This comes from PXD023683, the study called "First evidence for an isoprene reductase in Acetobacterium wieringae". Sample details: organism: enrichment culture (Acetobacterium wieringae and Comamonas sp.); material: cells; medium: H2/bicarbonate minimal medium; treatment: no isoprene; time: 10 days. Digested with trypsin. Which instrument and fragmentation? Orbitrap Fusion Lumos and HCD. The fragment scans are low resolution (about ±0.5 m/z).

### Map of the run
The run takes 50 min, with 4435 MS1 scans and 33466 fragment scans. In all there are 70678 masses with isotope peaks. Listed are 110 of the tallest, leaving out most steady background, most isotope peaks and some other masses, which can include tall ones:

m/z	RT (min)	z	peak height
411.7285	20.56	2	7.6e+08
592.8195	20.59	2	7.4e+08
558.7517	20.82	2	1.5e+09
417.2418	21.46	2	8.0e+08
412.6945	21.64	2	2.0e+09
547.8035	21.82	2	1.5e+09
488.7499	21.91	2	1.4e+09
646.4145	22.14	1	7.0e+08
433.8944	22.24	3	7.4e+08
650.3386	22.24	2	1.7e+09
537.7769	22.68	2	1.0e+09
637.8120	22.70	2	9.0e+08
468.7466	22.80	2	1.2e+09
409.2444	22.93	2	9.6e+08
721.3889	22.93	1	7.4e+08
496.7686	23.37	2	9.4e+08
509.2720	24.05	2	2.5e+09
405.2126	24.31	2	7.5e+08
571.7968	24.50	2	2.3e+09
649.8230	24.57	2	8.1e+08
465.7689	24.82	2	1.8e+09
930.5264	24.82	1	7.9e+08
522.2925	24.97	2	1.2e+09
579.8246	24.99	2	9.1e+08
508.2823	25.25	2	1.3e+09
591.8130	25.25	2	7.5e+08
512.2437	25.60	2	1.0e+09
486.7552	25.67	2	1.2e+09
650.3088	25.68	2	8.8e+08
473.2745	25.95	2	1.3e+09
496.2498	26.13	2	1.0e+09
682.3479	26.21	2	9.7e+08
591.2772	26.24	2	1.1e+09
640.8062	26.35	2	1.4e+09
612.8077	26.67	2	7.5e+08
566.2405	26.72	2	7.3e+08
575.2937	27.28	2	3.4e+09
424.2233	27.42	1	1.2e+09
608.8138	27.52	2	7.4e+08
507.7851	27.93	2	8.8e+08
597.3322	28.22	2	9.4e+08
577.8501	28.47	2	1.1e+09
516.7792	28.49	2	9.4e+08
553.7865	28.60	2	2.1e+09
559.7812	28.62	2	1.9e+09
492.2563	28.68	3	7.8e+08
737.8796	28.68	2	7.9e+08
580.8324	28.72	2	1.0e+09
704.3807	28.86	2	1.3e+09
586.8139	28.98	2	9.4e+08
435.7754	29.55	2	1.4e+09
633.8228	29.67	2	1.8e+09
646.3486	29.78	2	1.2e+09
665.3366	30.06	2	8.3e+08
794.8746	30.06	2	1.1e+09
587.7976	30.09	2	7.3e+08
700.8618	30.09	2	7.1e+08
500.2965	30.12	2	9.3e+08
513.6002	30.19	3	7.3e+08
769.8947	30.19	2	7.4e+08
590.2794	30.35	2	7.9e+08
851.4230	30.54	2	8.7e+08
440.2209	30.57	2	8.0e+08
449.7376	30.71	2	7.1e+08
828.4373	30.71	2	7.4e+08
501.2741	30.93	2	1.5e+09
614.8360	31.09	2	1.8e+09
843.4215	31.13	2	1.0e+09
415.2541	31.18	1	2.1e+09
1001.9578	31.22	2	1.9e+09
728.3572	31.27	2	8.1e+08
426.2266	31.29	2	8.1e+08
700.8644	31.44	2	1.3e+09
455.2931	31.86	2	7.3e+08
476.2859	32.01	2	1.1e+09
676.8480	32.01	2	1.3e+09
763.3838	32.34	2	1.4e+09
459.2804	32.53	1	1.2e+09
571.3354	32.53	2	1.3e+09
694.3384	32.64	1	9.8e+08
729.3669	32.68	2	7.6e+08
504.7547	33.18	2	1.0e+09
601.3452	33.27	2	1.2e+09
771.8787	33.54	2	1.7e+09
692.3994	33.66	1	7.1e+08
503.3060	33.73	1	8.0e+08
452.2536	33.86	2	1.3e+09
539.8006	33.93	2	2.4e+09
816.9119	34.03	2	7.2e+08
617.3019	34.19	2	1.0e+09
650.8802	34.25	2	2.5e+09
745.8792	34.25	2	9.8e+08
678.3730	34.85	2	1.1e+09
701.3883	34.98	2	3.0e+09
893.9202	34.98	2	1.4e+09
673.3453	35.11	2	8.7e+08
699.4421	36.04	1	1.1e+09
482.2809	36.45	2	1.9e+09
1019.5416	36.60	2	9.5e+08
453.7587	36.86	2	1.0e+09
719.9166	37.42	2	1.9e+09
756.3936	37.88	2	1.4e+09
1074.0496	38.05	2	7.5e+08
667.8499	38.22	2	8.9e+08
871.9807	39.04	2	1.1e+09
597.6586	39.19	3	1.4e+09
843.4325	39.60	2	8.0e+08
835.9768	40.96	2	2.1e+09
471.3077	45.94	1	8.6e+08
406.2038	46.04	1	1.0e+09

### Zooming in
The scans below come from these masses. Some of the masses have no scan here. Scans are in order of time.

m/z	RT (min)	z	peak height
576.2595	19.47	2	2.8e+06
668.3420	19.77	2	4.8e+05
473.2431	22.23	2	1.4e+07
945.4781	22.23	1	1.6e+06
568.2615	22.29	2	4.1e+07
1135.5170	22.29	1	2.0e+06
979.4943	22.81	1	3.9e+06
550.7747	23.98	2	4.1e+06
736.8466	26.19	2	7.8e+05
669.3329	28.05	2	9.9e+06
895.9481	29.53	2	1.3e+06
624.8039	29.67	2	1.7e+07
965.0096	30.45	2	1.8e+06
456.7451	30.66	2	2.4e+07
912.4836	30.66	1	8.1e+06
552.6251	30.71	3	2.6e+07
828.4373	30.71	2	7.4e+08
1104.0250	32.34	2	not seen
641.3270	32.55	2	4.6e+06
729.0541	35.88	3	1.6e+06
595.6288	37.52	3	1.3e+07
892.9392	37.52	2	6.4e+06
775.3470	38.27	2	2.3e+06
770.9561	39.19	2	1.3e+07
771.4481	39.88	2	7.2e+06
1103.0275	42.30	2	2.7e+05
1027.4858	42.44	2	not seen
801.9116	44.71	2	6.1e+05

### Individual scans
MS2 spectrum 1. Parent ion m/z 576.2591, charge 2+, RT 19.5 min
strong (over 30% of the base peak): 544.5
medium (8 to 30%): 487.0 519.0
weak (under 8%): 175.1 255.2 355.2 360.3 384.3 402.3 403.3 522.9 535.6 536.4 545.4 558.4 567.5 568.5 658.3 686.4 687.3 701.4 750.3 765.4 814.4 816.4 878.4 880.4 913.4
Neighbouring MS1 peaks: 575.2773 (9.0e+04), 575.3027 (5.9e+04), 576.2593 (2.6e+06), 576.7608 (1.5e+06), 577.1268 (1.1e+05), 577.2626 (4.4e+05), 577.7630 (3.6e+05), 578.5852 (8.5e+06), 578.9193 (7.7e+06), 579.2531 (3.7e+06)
Sequences that fit:
* DRDTM[Oxidation]DQVR | 0.90
Fragment annotation: 175.1: y(1); 402.3: y(3); 519.0: y(8)++; 750.3: b(6); 878.4: b(7); 255.2: b(2)-NH3; 403.3: y(3) iso1

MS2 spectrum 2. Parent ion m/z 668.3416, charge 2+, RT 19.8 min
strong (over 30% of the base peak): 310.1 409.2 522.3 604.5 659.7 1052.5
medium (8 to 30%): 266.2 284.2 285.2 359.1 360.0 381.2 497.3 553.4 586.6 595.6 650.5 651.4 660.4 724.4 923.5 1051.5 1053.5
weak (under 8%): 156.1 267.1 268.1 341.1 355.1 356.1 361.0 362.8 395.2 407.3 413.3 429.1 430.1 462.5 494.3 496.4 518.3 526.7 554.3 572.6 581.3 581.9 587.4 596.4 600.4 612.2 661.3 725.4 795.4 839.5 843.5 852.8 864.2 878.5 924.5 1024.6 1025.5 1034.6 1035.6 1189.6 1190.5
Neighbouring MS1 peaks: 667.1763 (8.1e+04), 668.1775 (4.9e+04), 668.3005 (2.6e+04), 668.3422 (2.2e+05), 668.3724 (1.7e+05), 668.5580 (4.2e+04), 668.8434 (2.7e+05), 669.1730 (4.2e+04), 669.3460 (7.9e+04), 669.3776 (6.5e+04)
Sequences that fit:
* QRPDVQAQEHK | 0.99
Fragment annotation: 284.2: y(2); 413.3: y(3); 839.5: y(7); 1051.5: y(9); 604.5: y(10)++; 285.2: b(2); 497.3: b(4); 596.4: b(5); 724.4: b(6); 795.4: b(7); 923.5: b(8); 1052.5: b(9); 266.2: y(2)-H2O; 395.2: y(3)-H2O; 1190.5: y(10)-NH3; 268.1: b(2)-NH3; 1035.6: b(9)-NH3; 1024.6: a(9); 595.6: b(10)++ or y(10)-H2O++; 659.7: parent-H2O++; 725.4: b(6) iso1; 924.5: b(8) iso1; 1053.5: b(9) iso1

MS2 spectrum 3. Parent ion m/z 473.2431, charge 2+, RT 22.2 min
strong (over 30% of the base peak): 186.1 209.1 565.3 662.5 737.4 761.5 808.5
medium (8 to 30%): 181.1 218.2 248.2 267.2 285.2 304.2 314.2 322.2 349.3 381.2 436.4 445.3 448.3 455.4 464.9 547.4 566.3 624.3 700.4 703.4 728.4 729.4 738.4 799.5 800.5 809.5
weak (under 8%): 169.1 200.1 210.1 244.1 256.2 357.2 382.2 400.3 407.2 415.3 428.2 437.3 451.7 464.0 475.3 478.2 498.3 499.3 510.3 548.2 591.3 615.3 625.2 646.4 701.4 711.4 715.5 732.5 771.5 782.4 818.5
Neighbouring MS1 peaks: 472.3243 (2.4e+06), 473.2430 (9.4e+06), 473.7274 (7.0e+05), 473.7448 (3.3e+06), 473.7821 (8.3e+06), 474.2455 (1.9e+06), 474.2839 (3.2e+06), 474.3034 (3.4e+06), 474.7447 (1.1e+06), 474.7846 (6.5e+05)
Sequences that fit:
* HALNEYAK | 0.99
Fragment annotation: 218.2: y(2); 381.2: y(3); 510.3: y(4); 624.3: y(5); 737.4: y(6); 808.5: y(7); 209.1: b(2); 322.2: b(3); 436.4: b(4); 565.3: b(5); 728.4: b(6); 799.5: b(7); 200.1: y(2)-H2O; 304.2: b(3)-H2O; 547.4: b(5)-H2O; 711.4: b(6)-NH3; 782.4: b(7)-NH3; 181.1: a(2); 700.4: a(6); 771.5: a(7); 382.2: y(3) iso1; 437.3: b(4) iso1; 566.3: b(5) iso1; 625.2: y(5) iso1; 729.4: b(6) iso1; 738.4: y(6) iso1; 800.5: b(7) iso1; 809.5: y(7) iso1

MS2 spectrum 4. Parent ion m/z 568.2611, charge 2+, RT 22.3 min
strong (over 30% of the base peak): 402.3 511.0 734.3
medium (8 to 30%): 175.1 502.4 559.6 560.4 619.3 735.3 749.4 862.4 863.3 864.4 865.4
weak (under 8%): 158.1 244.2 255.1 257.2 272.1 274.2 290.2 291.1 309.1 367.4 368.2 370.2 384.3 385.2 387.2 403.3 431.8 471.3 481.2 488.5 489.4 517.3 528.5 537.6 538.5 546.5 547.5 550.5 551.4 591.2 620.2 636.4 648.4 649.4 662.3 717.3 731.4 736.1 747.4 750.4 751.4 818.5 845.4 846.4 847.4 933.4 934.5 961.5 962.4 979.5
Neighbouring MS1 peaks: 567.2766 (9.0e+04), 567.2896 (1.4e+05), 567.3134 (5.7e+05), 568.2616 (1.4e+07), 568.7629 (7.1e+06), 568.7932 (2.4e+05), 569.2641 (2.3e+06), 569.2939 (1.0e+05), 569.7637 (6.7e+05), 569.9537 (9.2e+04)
Against scan 1, this peptide measures about 16.00 Da lighter. The peaks in common include that scan's y(1) and y(3). Moved by the same mass, divided by the ion's charge: scan 1's b(6) to 734.3, b(7) to 862.4, y(8)++ to 511.0.
Sequences that fit:
* DRDTMDQVR | 0.99
Fragment annotation: 175.1: y(1); 274.2: y(2); 402.3: y(3); 517.3: y(4); 648.4: y(5); 749.4: y(6); 864.4: y(7); 511.0: y(8)++; 272.1: b(2); 387.2: b(3); 619.3: b(5); 734.3: b(6); 862.4: b(7); 961.5: b(8); 158.1: y(1)-NH3; 257.2: y(2)-NH3; 385.2: y(3)-NH3; 731.4: y(6)-H2O; 846.4: y(7)-H2O; 255.1: b(2)-NH3; 370.2: b(3)-NH3; 471.3: b(4)-NH3; 717.3: b(6)-NH3; 933.4: a(8); 559.6: parent-H2O++; 403.3: y(3) iso1; 620.2: b(5) iso1; 649.4: y(5) iso1; 735.3: b(6) iso1; 750.4: y(6) iso1; 863.3: b(7) iso1; 865.4: y(7) iso1; 962.4: b(8) iso1

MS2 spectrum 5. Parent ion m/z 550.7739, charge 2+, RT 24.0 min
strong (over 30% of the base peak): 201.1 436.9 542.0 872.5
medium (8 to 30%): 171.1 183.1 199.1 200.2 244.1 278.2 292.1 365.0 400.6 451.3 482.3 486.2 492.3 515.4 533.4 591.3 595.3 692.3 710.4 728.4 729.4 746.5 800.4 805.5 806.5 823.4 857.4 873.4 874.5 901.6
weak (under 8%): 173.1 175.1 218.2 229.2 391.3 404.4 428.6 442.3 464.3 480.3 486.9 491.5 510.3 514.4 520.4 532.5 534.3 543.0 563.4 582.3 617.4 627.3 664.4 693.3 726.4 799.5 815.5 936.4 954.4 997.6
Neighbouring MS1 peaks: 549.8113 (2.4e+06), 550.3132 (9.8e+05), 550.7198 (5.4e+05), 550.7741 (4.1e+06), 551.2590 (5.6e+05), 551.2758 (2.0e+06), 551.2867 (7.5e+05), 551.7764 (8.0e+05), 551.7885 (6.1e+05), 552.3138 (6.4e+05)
Sequences that fit:
* EVGSHAELMK | 0.99
Fragment annotation: 278.2: y(2); 391.3: y(3); 520.4: y(4); 591.3: y(5); 728.4: y(6); 365.0: y(6)++; 815.5: y(7); 872.5: y(8); 436.9: y(8)++; 486.2: y(9)++; 229.2: b(2); 510.3: b(5); 710.4: b(7); 823.4: b(8); 954.4: b(9); 492.3: b(5)-H2O; 563.4: b(6)-H2O; 692.3: b(7)-H2O; 805.5: b(8)-H2O; 936.4: b(9)-H2O; 201.1: a(2); 542.0: parent-H2O++; 729.4: y(6) iso1; 806.5: b(8)-H2O iso1; 873.4: y(8) iso1

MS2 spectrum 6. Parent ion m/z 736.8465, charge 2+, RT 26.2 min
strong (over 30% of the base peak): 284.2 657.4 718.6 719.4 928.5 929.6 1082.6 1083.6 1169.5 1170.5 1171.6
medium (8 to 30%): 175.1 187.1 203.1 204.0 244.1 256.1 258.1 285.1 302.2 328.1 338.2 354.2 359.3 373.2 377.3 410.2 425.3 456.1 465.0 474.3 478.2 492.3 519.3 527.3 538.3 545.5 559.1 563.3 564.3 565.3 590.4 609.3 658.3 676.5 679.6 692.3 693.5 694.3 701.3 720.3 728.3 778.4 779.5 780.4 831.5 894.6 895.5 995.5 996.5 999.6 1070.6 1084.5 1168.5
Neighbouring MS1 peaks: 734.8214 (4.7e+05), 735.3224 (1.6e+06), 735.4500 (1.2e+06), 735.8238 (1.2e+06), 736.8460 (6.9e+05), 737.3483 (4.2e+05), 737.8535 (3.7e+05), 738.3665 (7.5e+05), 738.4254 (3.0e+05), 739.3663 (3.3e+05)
Sequences that fit:
* DGETAAPGALAQDEK | 0.99
Fragment annotation: 519.3: y(4); 590.4: y(5); 831.5: y(8); 928.5: y(9); 465.0: y(9)++; 999.6: y(10); 1070.6: y(11); 1171.6: y(12); 679.6: y(14)++; 302.2: b(3); 474.3: b(5); 1082.6: b(12); 373.2: y(3)-H2O; 284.2: b(3)-H2O; 456.1: b(5)-H2O; 527.3: b(6)-H2O; 929.6: y(9) iso1

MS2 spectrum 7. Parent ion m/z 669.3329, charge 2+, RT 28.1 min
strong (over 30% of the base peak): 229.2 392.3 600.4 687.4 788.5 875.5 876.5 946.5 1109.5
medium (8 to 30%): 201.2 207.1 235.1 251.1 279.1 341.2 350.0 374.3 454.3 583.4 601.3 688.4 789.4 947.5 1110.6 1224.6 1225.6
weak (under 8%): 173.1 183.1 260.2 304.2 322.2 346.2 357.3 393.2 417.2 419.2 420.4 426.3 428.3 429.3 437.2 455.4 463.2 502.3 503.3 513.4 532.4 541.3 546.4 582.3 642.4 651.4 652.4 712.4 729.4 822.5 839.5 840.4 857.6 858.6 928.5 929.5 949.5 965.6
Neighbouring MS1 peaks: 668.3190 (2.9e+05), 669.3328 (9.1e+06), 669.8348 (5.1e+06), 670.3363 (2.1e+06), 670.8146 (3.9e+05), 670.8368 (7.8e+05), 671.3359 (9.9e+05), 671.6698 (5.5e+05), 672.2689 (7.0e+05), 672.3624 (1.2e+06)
Sequences that fit:
* IDYASTSPENLK | 0.99
Fragment annotation: 260.2: y(2); 503.3: y(4); 600.4: y(5); 687.4: y(6); 788.5: y(7); 875.5: y(8); 946.5: y(9); 1109.5: y(10); 1224.6: y(11); 229.2: b(2); 392.3: b(3); 463.2: b(4); 651.4: b(6); 357.3: y(3)-NH3; 582.3: y(5)-H2O; 583.4: y(5)-NH3; 857.6: y(8)-H2O; 928.5: y(9)-H2O; 532.4: b(5)-H2O; 201.2: a(2); 374.3: y(3) or b(3)-H2O; 393.2: b(3) iso1; 601.3: y(5) iso1; 688.4: y(6) iso1; 789.4: y(7) iso1; 876.5: y(8) iso1; 947.5: y(9) iso1; 1110.6: y(10) iso1; 1225.6: y(11) iso1

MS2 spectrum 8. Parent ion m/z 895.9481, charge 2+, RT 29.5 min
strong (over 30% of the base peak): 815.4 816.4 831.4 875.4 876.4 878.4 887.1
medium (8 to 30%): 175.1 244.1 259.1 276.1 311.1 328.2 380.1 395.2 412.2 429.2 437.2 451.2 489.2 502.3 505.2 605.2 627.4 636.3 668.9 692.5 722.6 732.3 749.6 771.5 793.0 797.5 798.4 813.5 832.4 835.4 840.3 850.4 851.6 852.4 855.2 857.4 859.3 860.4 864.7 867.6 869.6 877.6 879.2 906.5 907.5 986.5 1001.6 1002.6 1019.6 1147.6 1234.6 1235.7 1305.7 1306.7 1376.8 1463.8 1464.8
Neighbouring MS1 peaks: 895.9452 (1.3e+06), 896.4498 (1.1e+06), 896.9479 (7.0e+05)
Sequences that fit:
* QAQSAASQLTLSEAETR | 0.99
Fragment annotation: 175.1: y(1); 276.1: y(2); 605.2: y(5); 692.5: y(6); 906.5: y(8); 1019.6: y(9); 1147.6: y(10); 1234.6: y(11); 1305.7: y(12); 1376.8: y(13); 1463.8: y(14); 328.2: b(3); 986.5: b(10); 259.1: y(2)-NH3; 1001.6: y(9)-H2O; 311.1: b(3)-NH3; 627.4: b(7)-NH3; 867.6: b(9)-H2O; 887.1: parent-H2O++; 907.5: y(8) iso1; 1235.7: y(11) iso1; 1306.7: y(12) iso1; 1464.8: y(14) iso1

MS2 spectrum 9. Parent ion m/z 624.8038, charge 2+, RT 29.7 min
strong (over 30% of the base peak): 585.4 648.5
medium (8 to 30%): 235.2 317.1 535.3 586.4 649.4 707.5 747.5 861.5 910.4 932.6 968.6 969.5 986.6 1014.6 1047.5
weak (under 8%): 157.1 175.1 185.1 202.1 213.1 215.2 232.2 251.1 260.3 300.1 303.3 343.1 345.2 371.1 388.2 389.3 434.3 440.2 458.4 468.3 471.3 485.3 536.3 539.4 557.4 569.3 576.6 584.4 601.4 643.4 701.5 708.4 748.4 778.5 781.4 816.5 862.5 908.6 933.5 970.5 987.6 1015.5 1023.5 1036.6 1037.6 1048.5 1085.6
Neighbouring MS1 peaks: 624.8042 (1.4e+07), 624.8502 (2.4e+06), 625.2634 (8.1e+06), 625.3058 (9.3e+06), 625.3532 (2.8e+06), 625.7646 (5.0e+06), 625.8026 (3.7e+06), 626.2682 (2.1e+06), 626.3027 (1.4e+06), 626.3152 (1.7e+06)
Sequences that fit:
* SNDANVLTMGAR | 0.98
Fragment annotation: 175.1: y(1); 303.3: y(3); 434.3: y(4); 535.3: y(5); 648.5: y(6); 747.5: y(7); 861.5: y(8); 932.6: y(9); 1047.5: y(10); 202.1: b(2); 317.1: b(3); 388.2: b(4); 601.4: b(6); 185.1: b(2)-NH3; 300.1: b(3)-NH3; 371.1: b(4)-NH3; 485.3: b(5)-NH3; 584.4: b(6)-NH3; 986.6: b(10)-NH3; 536.3: y(5) iso1; 649.4: y(6) iso1; 748.4: y(7) iso1; 862.5: y(8) iso1; 933.5: y(9) iso1; 987.6: b(10)-NH3 iso1; 1048.5: y(10) iso1

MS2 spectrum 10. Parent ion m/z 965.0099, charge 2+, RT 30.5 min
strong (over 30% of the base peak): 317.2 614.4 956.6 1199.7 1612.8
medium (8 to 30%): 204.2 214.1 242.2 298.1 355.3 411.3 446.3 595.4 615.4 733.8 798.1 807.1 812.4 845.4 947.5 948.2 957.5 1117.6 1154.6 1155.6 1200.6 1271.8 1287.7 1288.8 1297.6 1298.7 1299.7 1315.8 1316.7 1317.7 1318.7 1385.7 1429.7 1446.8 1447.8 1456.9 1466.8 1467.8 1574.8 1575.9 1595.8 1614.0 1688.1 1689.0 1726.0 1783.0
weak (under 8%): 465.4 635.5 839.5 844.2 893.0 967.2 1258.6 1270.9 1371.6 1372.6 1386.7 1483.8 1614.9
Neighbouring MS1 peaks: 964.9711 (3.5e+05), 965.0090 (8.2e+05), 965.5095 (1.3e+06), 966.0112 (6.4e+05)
Sequences that fit:
* QLLQEYGREPTPAEIGK | 0.99
Fragment annotation: 204.2: y(2); 317.2: y(3); 446.3: y(4); 614.4: y(6); 812.4: y(8); 1154.6: y(11); 1317.7: y(12); 1446.8: y(13); 1574.8: y(14); 242.2: b(2); 355.3: b(3); 1117.6: b(9); 1315.8: b(11); 1483.8: b(13); 1612.8: b(14); 807.1: b(14)++; 1726.0: b(15); 1783.0: b(16); 1299.7: y(12)-H2O; 1429.7: y(13)-NH3; 465.4: b(4)-H2O; 595.4: b(5)-NH3; 1297.6: b(11)-H2O; 1298.7: b(11)-NH3; 1466.8: b(13)-NH3; 1595.8: b(14)-NH3; 214.1: a(2); 1287.7: a(11); 615.4: y(6) iso1; 1155.6: y(11) iso1; 1316.7: b(11) iso1; 1318.7: y(12) iso1; 1447.8: y(13) iso1; 1467.8: b(13)-NH3 iso1; 1614.0: b(14) iso1

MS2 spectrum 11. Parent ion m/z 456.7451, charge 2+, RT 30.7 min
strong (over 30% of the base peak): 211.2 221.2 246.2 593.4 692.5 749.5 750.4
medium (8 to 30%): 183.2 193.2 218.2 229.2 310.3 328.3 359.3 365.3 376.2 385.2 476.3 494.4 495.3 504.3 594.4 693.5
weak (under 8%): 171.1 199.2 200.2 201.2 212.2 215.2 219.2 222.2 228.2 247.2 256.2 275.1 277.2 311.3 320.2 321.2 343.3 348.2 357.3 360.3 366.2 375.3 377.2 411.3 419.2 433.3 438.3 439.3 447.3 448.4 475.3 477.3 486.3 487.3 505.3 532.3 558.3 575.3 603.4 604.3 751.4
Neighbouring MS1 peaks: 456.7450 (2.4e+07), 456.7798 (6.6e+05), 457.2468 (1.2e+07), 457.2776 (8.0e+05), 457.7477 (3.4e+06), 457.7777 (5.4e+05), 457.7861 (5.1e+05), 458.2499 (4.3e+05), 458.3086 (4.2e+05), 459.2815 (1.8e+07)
Sequences that fit:
* YGVVEFAK | 0.99
Fragment annotation: 218.2: y(2); 365.3: y(3); 494.4: y(4); 593.4: y(5); 692.5: y(6); 749.5: y(7); 221.2: b(2); 320.2: b(3); 419.2: b(4); 476.3: y(4)-H2O; 575.3: y(5)-H2O; 193.2: a(2); 366.2: y(3) iso1; 495.3: y(4) iso1; 594.4: y(5) iso1; 693.5: y(6) iso1; 750.4: y(7) iso1

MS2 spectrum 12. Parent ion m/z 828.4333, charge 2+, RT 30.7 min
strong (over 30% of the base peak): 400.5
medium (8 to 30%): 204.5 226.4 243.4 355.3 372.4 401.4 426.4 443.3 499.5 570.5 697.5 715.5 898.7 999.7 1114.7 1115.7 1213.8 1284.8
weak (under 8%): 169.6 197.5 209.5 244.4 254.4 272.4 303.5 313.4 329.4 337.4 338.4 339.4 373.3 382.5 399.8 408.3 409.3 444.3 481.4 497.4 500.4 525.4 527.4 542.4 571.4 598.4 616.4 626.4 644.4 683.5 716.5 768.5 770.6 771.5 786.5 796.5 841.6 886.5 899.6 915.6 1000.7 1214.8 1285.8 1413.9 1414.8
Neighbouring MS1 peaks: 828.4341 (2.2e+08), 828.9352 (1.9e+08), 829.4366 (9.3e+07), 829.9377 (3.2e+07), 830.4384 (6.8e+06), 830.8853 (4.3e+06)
Sequences that fit:
* NQEAVDTGASIAVPVGK | 0.99
Fragment annotation: 400.5: y(4); 499.5: y(5); 570.5: y(6); 683.5: y(7); 770.6: y(8); 841.6: y(9); 898.7: y(10); 999.7: y(11); 1114.7: y(12); 1213.8: y(13); 1284.8: y(14); 1413.9: y(15); 243.4: b(2); 372.4: b(3); 443.3: b(4); 542.4: b(5); 886.5: b(9); 481.4: y(5)-H2O; 355.3: b(3)-NH3; 426.4: b(4)-NH3; 525.4: b(5)-NH3; 373.3: b(3) iso1; 401.4: y(4) iso1; 444.3: b(4) iso1; 571.4: y(6) iso1; 899.6: y(10) iso1; 1000.7: y(11) iso1; 1115.7: y(12) iso1; 1214.8: y(13) iso1; 1285.8: y(14) iso1; 1414.8: y(15) iso1

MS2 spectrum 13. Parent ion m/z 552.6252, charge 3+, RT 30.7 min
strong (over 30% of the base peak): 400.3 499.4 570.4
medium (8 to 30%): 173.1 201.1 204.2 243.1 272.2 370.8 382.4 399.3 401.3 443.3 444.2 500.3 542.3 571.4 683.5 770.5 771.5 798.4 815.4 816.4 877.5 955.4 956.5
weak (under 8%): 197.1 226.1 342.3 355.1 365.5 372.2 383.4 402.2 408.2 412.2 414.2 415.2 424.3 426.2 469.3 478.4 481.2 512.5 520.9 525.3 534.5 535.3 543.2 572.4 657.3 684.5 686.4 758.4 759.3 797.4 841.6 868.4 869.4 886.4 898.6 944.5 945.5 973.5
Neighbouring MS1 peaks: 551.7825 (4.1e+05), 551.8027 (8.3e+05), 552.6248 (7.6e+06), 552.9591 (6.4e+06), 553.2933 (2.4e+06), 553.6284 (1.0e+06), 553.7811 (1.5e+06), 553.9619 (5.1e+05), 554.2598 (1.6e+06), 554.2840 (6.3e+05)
Same neutral mass as scan 12, at another charge and at about the same time. The peaks in common include that scan's b(9), y(4), y(5), y(6), y(7), y(8), y(9) and y(10).
Sequences that fit:
* NQEAVDTGASIAVPVGK | 0.99
Fragment annotation: 204.2: y(2); 400.3: y(4); 499.4: y(5); 570.4: y(6); 683.5: y(7); 342.3: y(7)++; 770.5: y(8); 841.6: y(9); 898.6: y(10); 243.1: b(2); 372.2: b(3); 443.3: b(4); 542.3: b(5); 657.3: b(6); 758.4: b(7); 815.4: b(8); 408.2: b(8)++; 886.4: b(9); 973.5: b(10); 382.4: y(4)-H2O; 226.1: b(2)-NH3; 355.1: b(3)-NH3; 426.2: b(4)-NH3; 525.3: b(5)-NH3; 797.4: b(8)-H2O; 798.4: b(8)-NH3; 399.3: b(8)-H2O++; 868.4: b(9)-H2O; 955.4: b(10)-H2O; 401.3: y(4) iso1; 543.2: b(5) iso1; 571.4: y(6) iso1; 684.5: y(7) iso1; 816.4: b(8) iso1; 956.5: b(10)-H2O iso1

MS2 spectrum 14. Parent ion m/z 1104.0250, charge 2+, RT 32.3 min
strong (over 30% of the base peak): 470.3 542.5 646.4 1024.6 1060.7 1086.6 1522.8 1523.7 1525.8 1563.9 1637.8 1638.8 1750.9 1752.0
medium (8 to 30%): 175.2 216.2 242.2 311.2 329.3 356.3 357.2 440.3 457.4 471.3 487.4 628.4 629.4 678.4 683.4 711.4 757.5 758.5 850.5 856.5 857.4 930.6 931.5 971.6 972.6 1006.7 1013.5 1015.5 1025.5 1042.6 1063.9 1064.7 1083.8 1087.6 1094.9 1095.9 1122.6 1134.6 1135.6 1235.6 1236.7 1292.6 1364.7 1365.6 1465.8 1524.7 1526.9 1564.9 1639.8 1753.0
Sequences that fit:
* NTLQLDGTETYDVEGDLAPR | 0.99
Fragment annotation: 175.2: y(1); 628.4: y(6); 757.5: y(7); 856.5: y(8); 971.6: y(9); 1134.6: y(10); 1235.6: y(11); 1364.7: y(12); 1465.8: y(13); 1522.8: y(14); 1637.8: y(15); 1750.9: y(16); 216.2: b(2); 329.3: b(3); 457.4: b(4); 972.6: b(9); 311.2: b(3)-H2O; 440.3: b(4)-NH3; 629.4: y(6) iso1; 857.4: y(8) iso1; 1135.6: y(10) iso1; 1365.6: y(12) iso1; 1523.7: y(14) iso1; 1638.8: y(15) iso1; 1752.0: y(16) iso1

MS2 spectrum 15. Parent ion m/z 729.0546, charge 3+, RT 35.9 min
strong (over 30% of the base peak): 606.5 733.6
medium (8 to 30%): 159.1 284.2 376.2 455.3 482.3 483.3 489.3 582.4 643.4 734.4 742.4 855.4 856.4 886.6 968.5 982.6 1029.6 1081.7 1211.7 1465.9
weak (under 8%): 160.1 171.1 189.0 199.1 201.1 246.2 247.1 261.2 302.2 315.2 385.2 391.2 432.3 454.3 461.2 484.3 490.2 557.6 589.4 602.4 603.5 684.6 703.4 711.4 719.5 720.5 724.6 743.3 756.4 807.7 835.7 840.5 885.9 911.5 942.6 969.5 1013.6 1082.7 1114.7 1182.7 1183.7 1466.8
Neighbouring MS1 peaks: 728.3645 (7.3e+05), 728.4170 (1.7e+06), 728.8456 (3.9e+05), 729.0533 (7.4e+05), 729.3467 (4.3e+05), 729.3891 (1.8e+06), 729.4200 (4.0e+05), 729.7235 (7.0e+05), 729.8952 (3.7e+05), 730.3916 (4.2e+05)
Sequences that fit:
* TSIITGFPGETVAAHTDLINK | 0.99
Fragment annotation: 261.2: y(2); 703.4: y(6); 840.5: y(7); 911.5: y(8); 982.6: y(9); 1081.7: y(10); 1182.7: y(11); 1465.9: y(14); 733.6: y(14)++; 489.3: y(14)+++; 835.7: y(16)++; 942.6: y(18)++; 189.0: b(2); 302.2: b(3); 742.4: b(15)++; 171.1: b(2)-H2O; 284.2: b(3)-H2O; 1082.7: y(10) iso1; 1183.7: y(11) iso1; 1466.8: y(14) iso1

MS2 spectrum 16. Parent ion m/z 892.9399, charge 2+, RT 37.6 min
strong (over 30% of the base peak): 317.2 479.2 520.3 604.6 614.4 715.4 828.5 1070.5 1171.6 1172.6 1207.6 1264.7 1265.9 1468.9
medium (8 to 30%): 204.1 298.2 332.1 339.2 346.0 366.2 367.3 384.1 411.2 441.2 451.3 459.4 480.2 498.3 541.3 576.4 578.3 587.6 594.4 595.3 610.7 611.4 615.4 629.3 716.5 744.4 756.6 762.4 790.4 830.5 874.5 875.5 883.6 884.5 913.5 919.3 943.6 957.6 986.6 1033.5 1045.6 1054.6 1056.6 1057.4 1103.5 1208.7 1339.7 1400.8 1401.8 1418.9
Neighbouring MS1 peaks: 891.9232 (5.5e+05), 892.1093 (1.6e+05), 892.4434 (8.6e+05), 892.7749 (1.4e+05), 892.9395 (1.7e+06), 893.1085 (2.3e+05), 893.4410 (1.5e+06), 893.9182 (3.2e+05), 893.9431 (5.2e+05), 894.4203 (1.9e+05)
Sequences that fit:
* DTDFVHIDIDPAEIGK | 0.99
Fragment annotation: 204.1: y(2); 317.2: y(3); 614.4: y(6); 957.6: y(9); 1070.5: y(10); 1207.6: y(11); 604.6: y(11)++; 332.1: b(3); 479.2: b(4); 578.3: b(5); 715.4: b(6); 828.5: b(7); 943.6: b(8); 1056.6: b(9); 1171.6: b(10); 1339.7: b(12); 1468.9: b(13); 451.3: a(4); 480.2: b(4) iso1; 615.4: y(6) iso1; 716.5: b(6) iso1; 1172.6: b(10) iso1; 1208.7: y(11) iso1

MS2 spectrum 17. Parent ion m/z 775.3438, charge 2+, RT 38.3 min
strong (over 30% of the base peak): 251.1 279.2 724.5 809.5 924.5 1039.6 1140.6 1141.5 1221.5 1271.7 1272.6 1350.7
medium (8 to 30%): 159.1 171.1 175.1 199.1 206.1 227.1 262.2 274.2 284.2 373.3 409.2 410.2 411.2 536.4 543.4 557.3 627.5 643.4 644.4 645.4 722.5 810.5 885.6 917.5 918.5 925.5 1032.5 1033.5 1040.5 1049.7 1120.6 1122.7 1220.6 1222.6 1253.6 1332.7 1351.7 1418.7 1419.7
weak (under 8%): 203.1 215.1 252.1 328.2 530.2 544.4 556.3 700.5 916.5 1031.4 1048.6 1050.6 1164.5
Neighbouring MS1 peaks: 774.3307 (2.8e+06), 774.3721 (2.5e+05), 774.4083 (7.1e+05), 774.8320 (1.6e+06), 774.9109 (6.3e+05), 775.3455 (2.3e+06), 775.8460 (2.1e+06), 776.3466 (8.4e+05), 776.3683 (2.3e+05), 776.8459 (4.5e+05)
Sequences that fit:
* MFMTDDSWYVVR | 0.99
Fragment annotation: 175.1: y(1); 274.2: y(2); 373.3: y(3); 536.4: y(4); 722.5: y(5); 809.5: y(6); 924.5: y(7); 1039.6: y(8); 1140.6: y(9); 1271.7: y(10); 1418.7: y(11); 279.2: b(2); 410.2: b(3); 1253.6: y(10)-H2O; 627.5: y(10)-H2O++; 262.2: b(2)-NH3; 251.1: a(2); 159.1: imm W; 810.5: y(6) iso1; 925.5: y(7) iso1; 1040.5: y(8) iso1; 1141.5: y(9) iso1; 1272.6: y(10) iso1; 1419.7: y(11) iso1

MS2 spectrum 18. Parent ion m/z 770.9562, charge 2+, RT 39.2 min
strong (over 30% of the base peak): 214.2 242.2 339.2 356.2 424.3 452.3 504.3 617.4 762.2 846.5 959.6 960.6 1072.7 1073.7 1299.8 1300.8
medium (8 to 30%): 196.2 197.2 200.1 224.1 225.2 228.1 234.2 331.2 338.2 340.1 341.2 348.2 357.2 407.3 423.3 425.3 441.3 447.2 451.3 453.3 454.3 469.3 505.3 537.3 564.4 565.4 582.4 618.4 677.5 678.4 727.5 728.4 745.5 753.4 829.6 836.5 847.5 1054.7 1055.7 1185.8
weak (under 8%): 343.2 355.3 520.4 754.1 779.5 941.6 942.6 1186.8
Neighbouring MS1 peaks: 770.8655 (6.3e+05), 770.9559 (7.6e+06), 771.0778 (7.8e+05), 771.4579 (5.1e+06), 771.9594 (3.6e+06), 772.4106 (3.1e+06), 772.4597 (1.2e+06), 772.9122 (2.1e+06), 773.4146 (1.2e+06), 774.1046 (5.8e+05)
Sequences that fit:
* QLNILLTQLGVNSK | 0.99
Fragment annotation: 234.2: y(2); 348.2: y(3); 447.2: y(4); 504.3: y(5); 617.4: y(6); 745.5: y(7); 846.5: y(8); 959.6: y(9); 1072.7: y(10); 1185.8: y(11); 1299.8: y(12); 242.2: b(2); 356.2: b(3); 469.3: b(4); 582.4: b(5); 331.2: y(3)-NH3; 727.5: y(7)-H2O; 728.4: y(7)-NH3; 941.6: y(9)-H2O; 942.6: y(9)-NH3; 1055.7: y(10)-NH3; 224.1: b(2)-H2O; 225.2: b(2)-NH3; 338.2: b(3)-H2O; 339.2: b(3)-NH3; 451.3: b(4)-H2O; 452.3: b(4)-NH3; 564.4: b(5)-H2O; 565.4: b(5)-NH3; 677.5: b(6)-H2O; 779.5: b(7)-NH3; 214.2: a(2); 441.3: a(4); 762.2: parent-H2O++; 357.2: b(3) iso1; 453.3: b(4)-NH3 iso1; 505.3: y(5) iso1; 618.4: y(6) iso1; 847.5: y(8) iso1; 960.6: y(9) iso1; 1073.7: y(10) iso1; 1186.8: y(11) iso1; 1300.8: y(12) iso1

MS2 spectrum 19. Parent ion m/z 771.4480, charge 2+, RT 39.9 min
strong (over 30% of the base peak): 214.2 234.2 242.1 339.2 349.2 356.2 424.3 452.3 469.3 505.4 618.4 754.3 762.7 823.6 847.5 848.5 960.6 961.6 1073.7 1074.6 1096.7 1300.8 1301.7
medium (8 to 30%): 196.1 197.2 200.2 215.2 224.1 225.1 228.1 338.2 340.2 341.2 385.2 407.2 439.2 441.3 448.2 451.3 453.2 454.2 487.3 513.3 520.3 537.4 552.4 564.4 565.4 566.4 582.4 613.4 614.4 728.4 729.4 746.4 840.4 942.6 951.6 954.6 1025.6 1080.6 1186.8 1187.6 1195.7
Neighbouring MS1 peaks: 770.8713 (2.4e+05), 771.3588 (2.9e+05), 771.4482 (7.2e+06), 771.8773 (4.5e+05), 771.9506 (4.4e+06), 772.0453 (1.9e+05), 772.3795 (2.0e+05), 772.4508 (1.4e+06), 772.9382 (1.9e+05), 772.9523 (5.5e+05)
Relative to scan 18, this peptide measures about 0.98 Da heavier. Shared peaks include scan 18's b(2), b(3), b(4), b(5) and y(2).
Sequences that fit:
* QLNILLTQLGVN[Deamidated]SK | 0.99
Fragment annotation: 234.2: y(2); 349.2: y(3); 448.2: y(4); 505.4: y(5); 618.4: y(6); 746.4: y(7); 847.5: y(8); 424.3: y(8)++; 960.6: y(9); 1073.7: y(10); 537.4: y(10)++; 1186.8: y(11); 1300.8: y(12); 242.1: b(2); 356.2: b(3); 469.3: b(4); 582.4: b(5); 487.3: y(5)-H2O; 728.4: y(7)-H2O; 224.1: b(2)-H2O; 338.2: b(3)-H2O; 339.2: b(3)-NH3; 451.3: b(4)-H2O; 452.3: b(4)-NH3; 564.4: b(5)-H2O; 565.4: b(5)-NH3; 214.2: a(2); 441.3: a(4); 762.7: parent-H2O++; 453.2: b(4)-NH3 iso1; 566.4: b(5)-NH3 iso1; 848.5: y(8) iso1; 961.6: y(9) iso1; 1074.6: y(10) iso1; 1187.6: y(11) iso1; 1301.7: y(12) iso1

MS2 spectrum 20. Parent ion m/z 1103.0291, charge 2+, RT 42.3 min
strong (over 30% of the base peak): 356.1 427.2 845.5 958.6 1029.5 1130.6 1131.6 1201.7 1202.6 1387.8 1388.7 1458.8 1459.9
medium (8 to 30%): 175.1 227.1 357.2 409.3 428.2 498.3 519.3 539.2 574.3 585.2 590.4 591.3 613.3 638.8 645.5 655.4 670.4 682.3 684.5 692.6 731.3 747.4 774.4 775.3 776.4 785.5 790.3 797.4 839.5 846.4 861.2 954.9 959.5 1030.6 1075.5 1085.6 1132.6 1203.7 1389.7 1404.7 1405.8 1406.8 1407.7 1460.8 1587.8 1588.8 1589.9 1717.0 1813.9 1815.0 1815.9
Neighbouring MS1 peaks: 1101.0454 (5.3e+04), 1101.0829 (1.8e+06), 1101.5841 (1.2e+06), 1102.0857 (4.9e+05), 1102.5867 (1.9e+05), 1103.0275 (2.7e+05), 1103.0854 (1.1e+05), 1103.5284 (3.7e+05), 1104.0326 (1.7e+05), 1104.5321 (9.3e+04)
Sequences that fit:
* LDYPEEAWATAIAEANAVDR | 0.99
Fragment annotation: 175.1: y(1); 574.3: y(5); 645.5: y(6); 774.4: y(7); 845.5: y(8); 958.6: y(9); 1029.5: y(10); 1130.6: y(11); 1201.7: y(12); 1387.8: y(13); 1458.8: y(14); 1587.8: y(15); 1717.0: y(16); 1813.9: y(17); 747.4: b(6); 1075.5: b(9); 785.5: y(15)-H2O++; 590.4: a(5); 790.3: a(7); 775.3: y(7) iso1; 846.4: y(8) iso1; 959.5: y(9) iso1; 1030.6: y(10) iso1; 1131.6: y(11) iso1; 1202.6: y(12) iso1; 1388.7: y(13) iso1; 1459.9: y(14) iso1; 1815.0: y(17) iso1

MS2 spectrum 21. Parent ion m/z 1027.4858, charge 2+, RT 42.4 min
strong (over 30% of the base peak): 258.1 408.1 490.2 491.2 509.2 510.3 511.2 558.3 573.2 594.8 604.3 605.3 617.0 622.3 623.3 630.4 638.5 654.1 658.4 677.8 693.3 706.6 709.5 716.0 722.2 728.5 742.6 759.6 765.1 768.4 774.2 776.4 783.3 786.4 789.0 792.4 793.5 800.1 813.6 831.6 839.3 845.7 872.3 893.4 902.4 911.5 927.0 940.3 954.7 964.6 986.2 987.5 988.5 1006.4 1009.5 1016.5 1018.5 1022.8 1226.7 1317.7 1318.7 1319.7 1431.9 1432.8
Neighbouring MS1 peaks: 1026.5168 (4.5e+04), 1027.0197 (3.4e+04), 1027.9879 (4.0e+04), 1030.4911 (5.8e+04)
Sequences that fit: no confident match

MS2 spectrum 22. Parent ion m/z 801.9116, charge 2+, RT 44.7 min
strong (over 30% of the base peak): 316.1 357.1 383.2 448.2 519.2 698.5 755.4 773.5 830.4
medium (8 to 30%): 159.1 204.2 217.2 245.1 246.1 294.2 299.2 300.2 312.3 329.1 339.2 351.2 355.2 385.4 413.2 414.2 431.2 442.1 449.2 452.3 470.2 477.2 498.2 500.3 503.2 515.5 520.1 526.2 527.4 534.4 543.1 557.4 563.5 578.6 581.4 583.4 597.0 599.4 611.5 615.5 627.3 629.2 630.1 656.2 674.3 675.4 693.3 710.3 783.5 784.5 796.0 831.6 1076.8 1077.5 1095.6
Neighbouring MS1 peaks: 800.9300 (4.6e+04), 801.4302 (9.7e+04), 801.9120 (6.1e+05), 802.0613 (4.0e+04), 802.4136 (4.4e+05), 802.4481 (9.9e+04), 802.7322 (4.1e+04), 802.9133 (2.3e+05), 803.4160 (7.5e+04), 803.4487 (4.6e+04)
Sequences that fit:
* ESGTIWVPTLAPFAN | 0.99
Fragment annotation: 204.2: y(2); 351.2: y(3); 448.2: y(4); 519.2: y(5); 830.4: y(8); 217.2: b(2); 674.3: b(6); 773.5: b(7); 431.2: y(4)-NH3; 357.1: b(4)-H2O; 470.2: b(5)-H2O; 656.2: b(6)-H2O; 755.4: b(7)-H2O; 159.1: imm W; 449.2: y(4) iso1; 520.1: y(5) iso1; 675.4: b(6) iso1; 831.6: y(8) iso1

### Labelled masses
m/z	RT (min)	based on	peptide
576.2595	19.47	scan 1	DRDTM[Oxidation]DQVR
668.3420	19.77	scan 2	QRPDVQAQEHK
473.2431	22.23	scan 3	HALNEYAK
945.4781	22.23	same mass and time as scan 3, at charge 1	HALNEYAK
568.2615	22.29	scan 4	DRDTMDQVR
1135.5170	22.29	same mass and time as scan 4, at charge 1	DRDTMDQVR
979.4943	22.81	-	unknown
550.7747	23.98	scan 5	EVGSHAELMK
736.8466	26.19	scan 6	DGETAAPGALAQDEK
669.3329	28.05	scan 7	IDYASTSPENLK
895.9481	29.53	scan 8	QAQSAASQLTLSEAETR
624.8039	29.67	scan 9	SNDANVLTMGAR
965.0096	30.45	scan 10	QLLQEYGREPTPAEIGK
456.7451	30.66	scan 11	YGVVEFAK
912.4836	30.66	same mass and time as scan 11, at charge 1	YGVVEFAK
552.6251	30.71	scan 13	NQEAVDTGASIAVPVGK
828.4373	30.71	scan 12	NQEAVDTGASIAVPVGK
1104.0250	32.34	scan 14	NTLQLDGTETYDVEGDLAPR
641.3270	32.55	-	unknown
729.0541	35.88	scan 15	TSIITGFPGETVAAHTDLINK
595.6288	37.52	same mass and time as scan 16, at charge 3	DTDFVHIDIDPAEIGK
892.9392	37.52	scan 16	DTDFVHIDIDPAEIGK
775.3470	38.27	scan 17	MFMTDDSWYVVR
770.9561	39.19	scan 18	QLNILLTQLGVNSK
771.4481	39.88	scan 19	QLNILLTQLGVN[Deamidated]SK
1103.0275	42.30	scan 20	LDYPEEAWATAIAEANAVDR
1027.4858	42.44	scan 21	unknown
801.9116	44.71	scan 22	ESGTIWVPTLAPFAN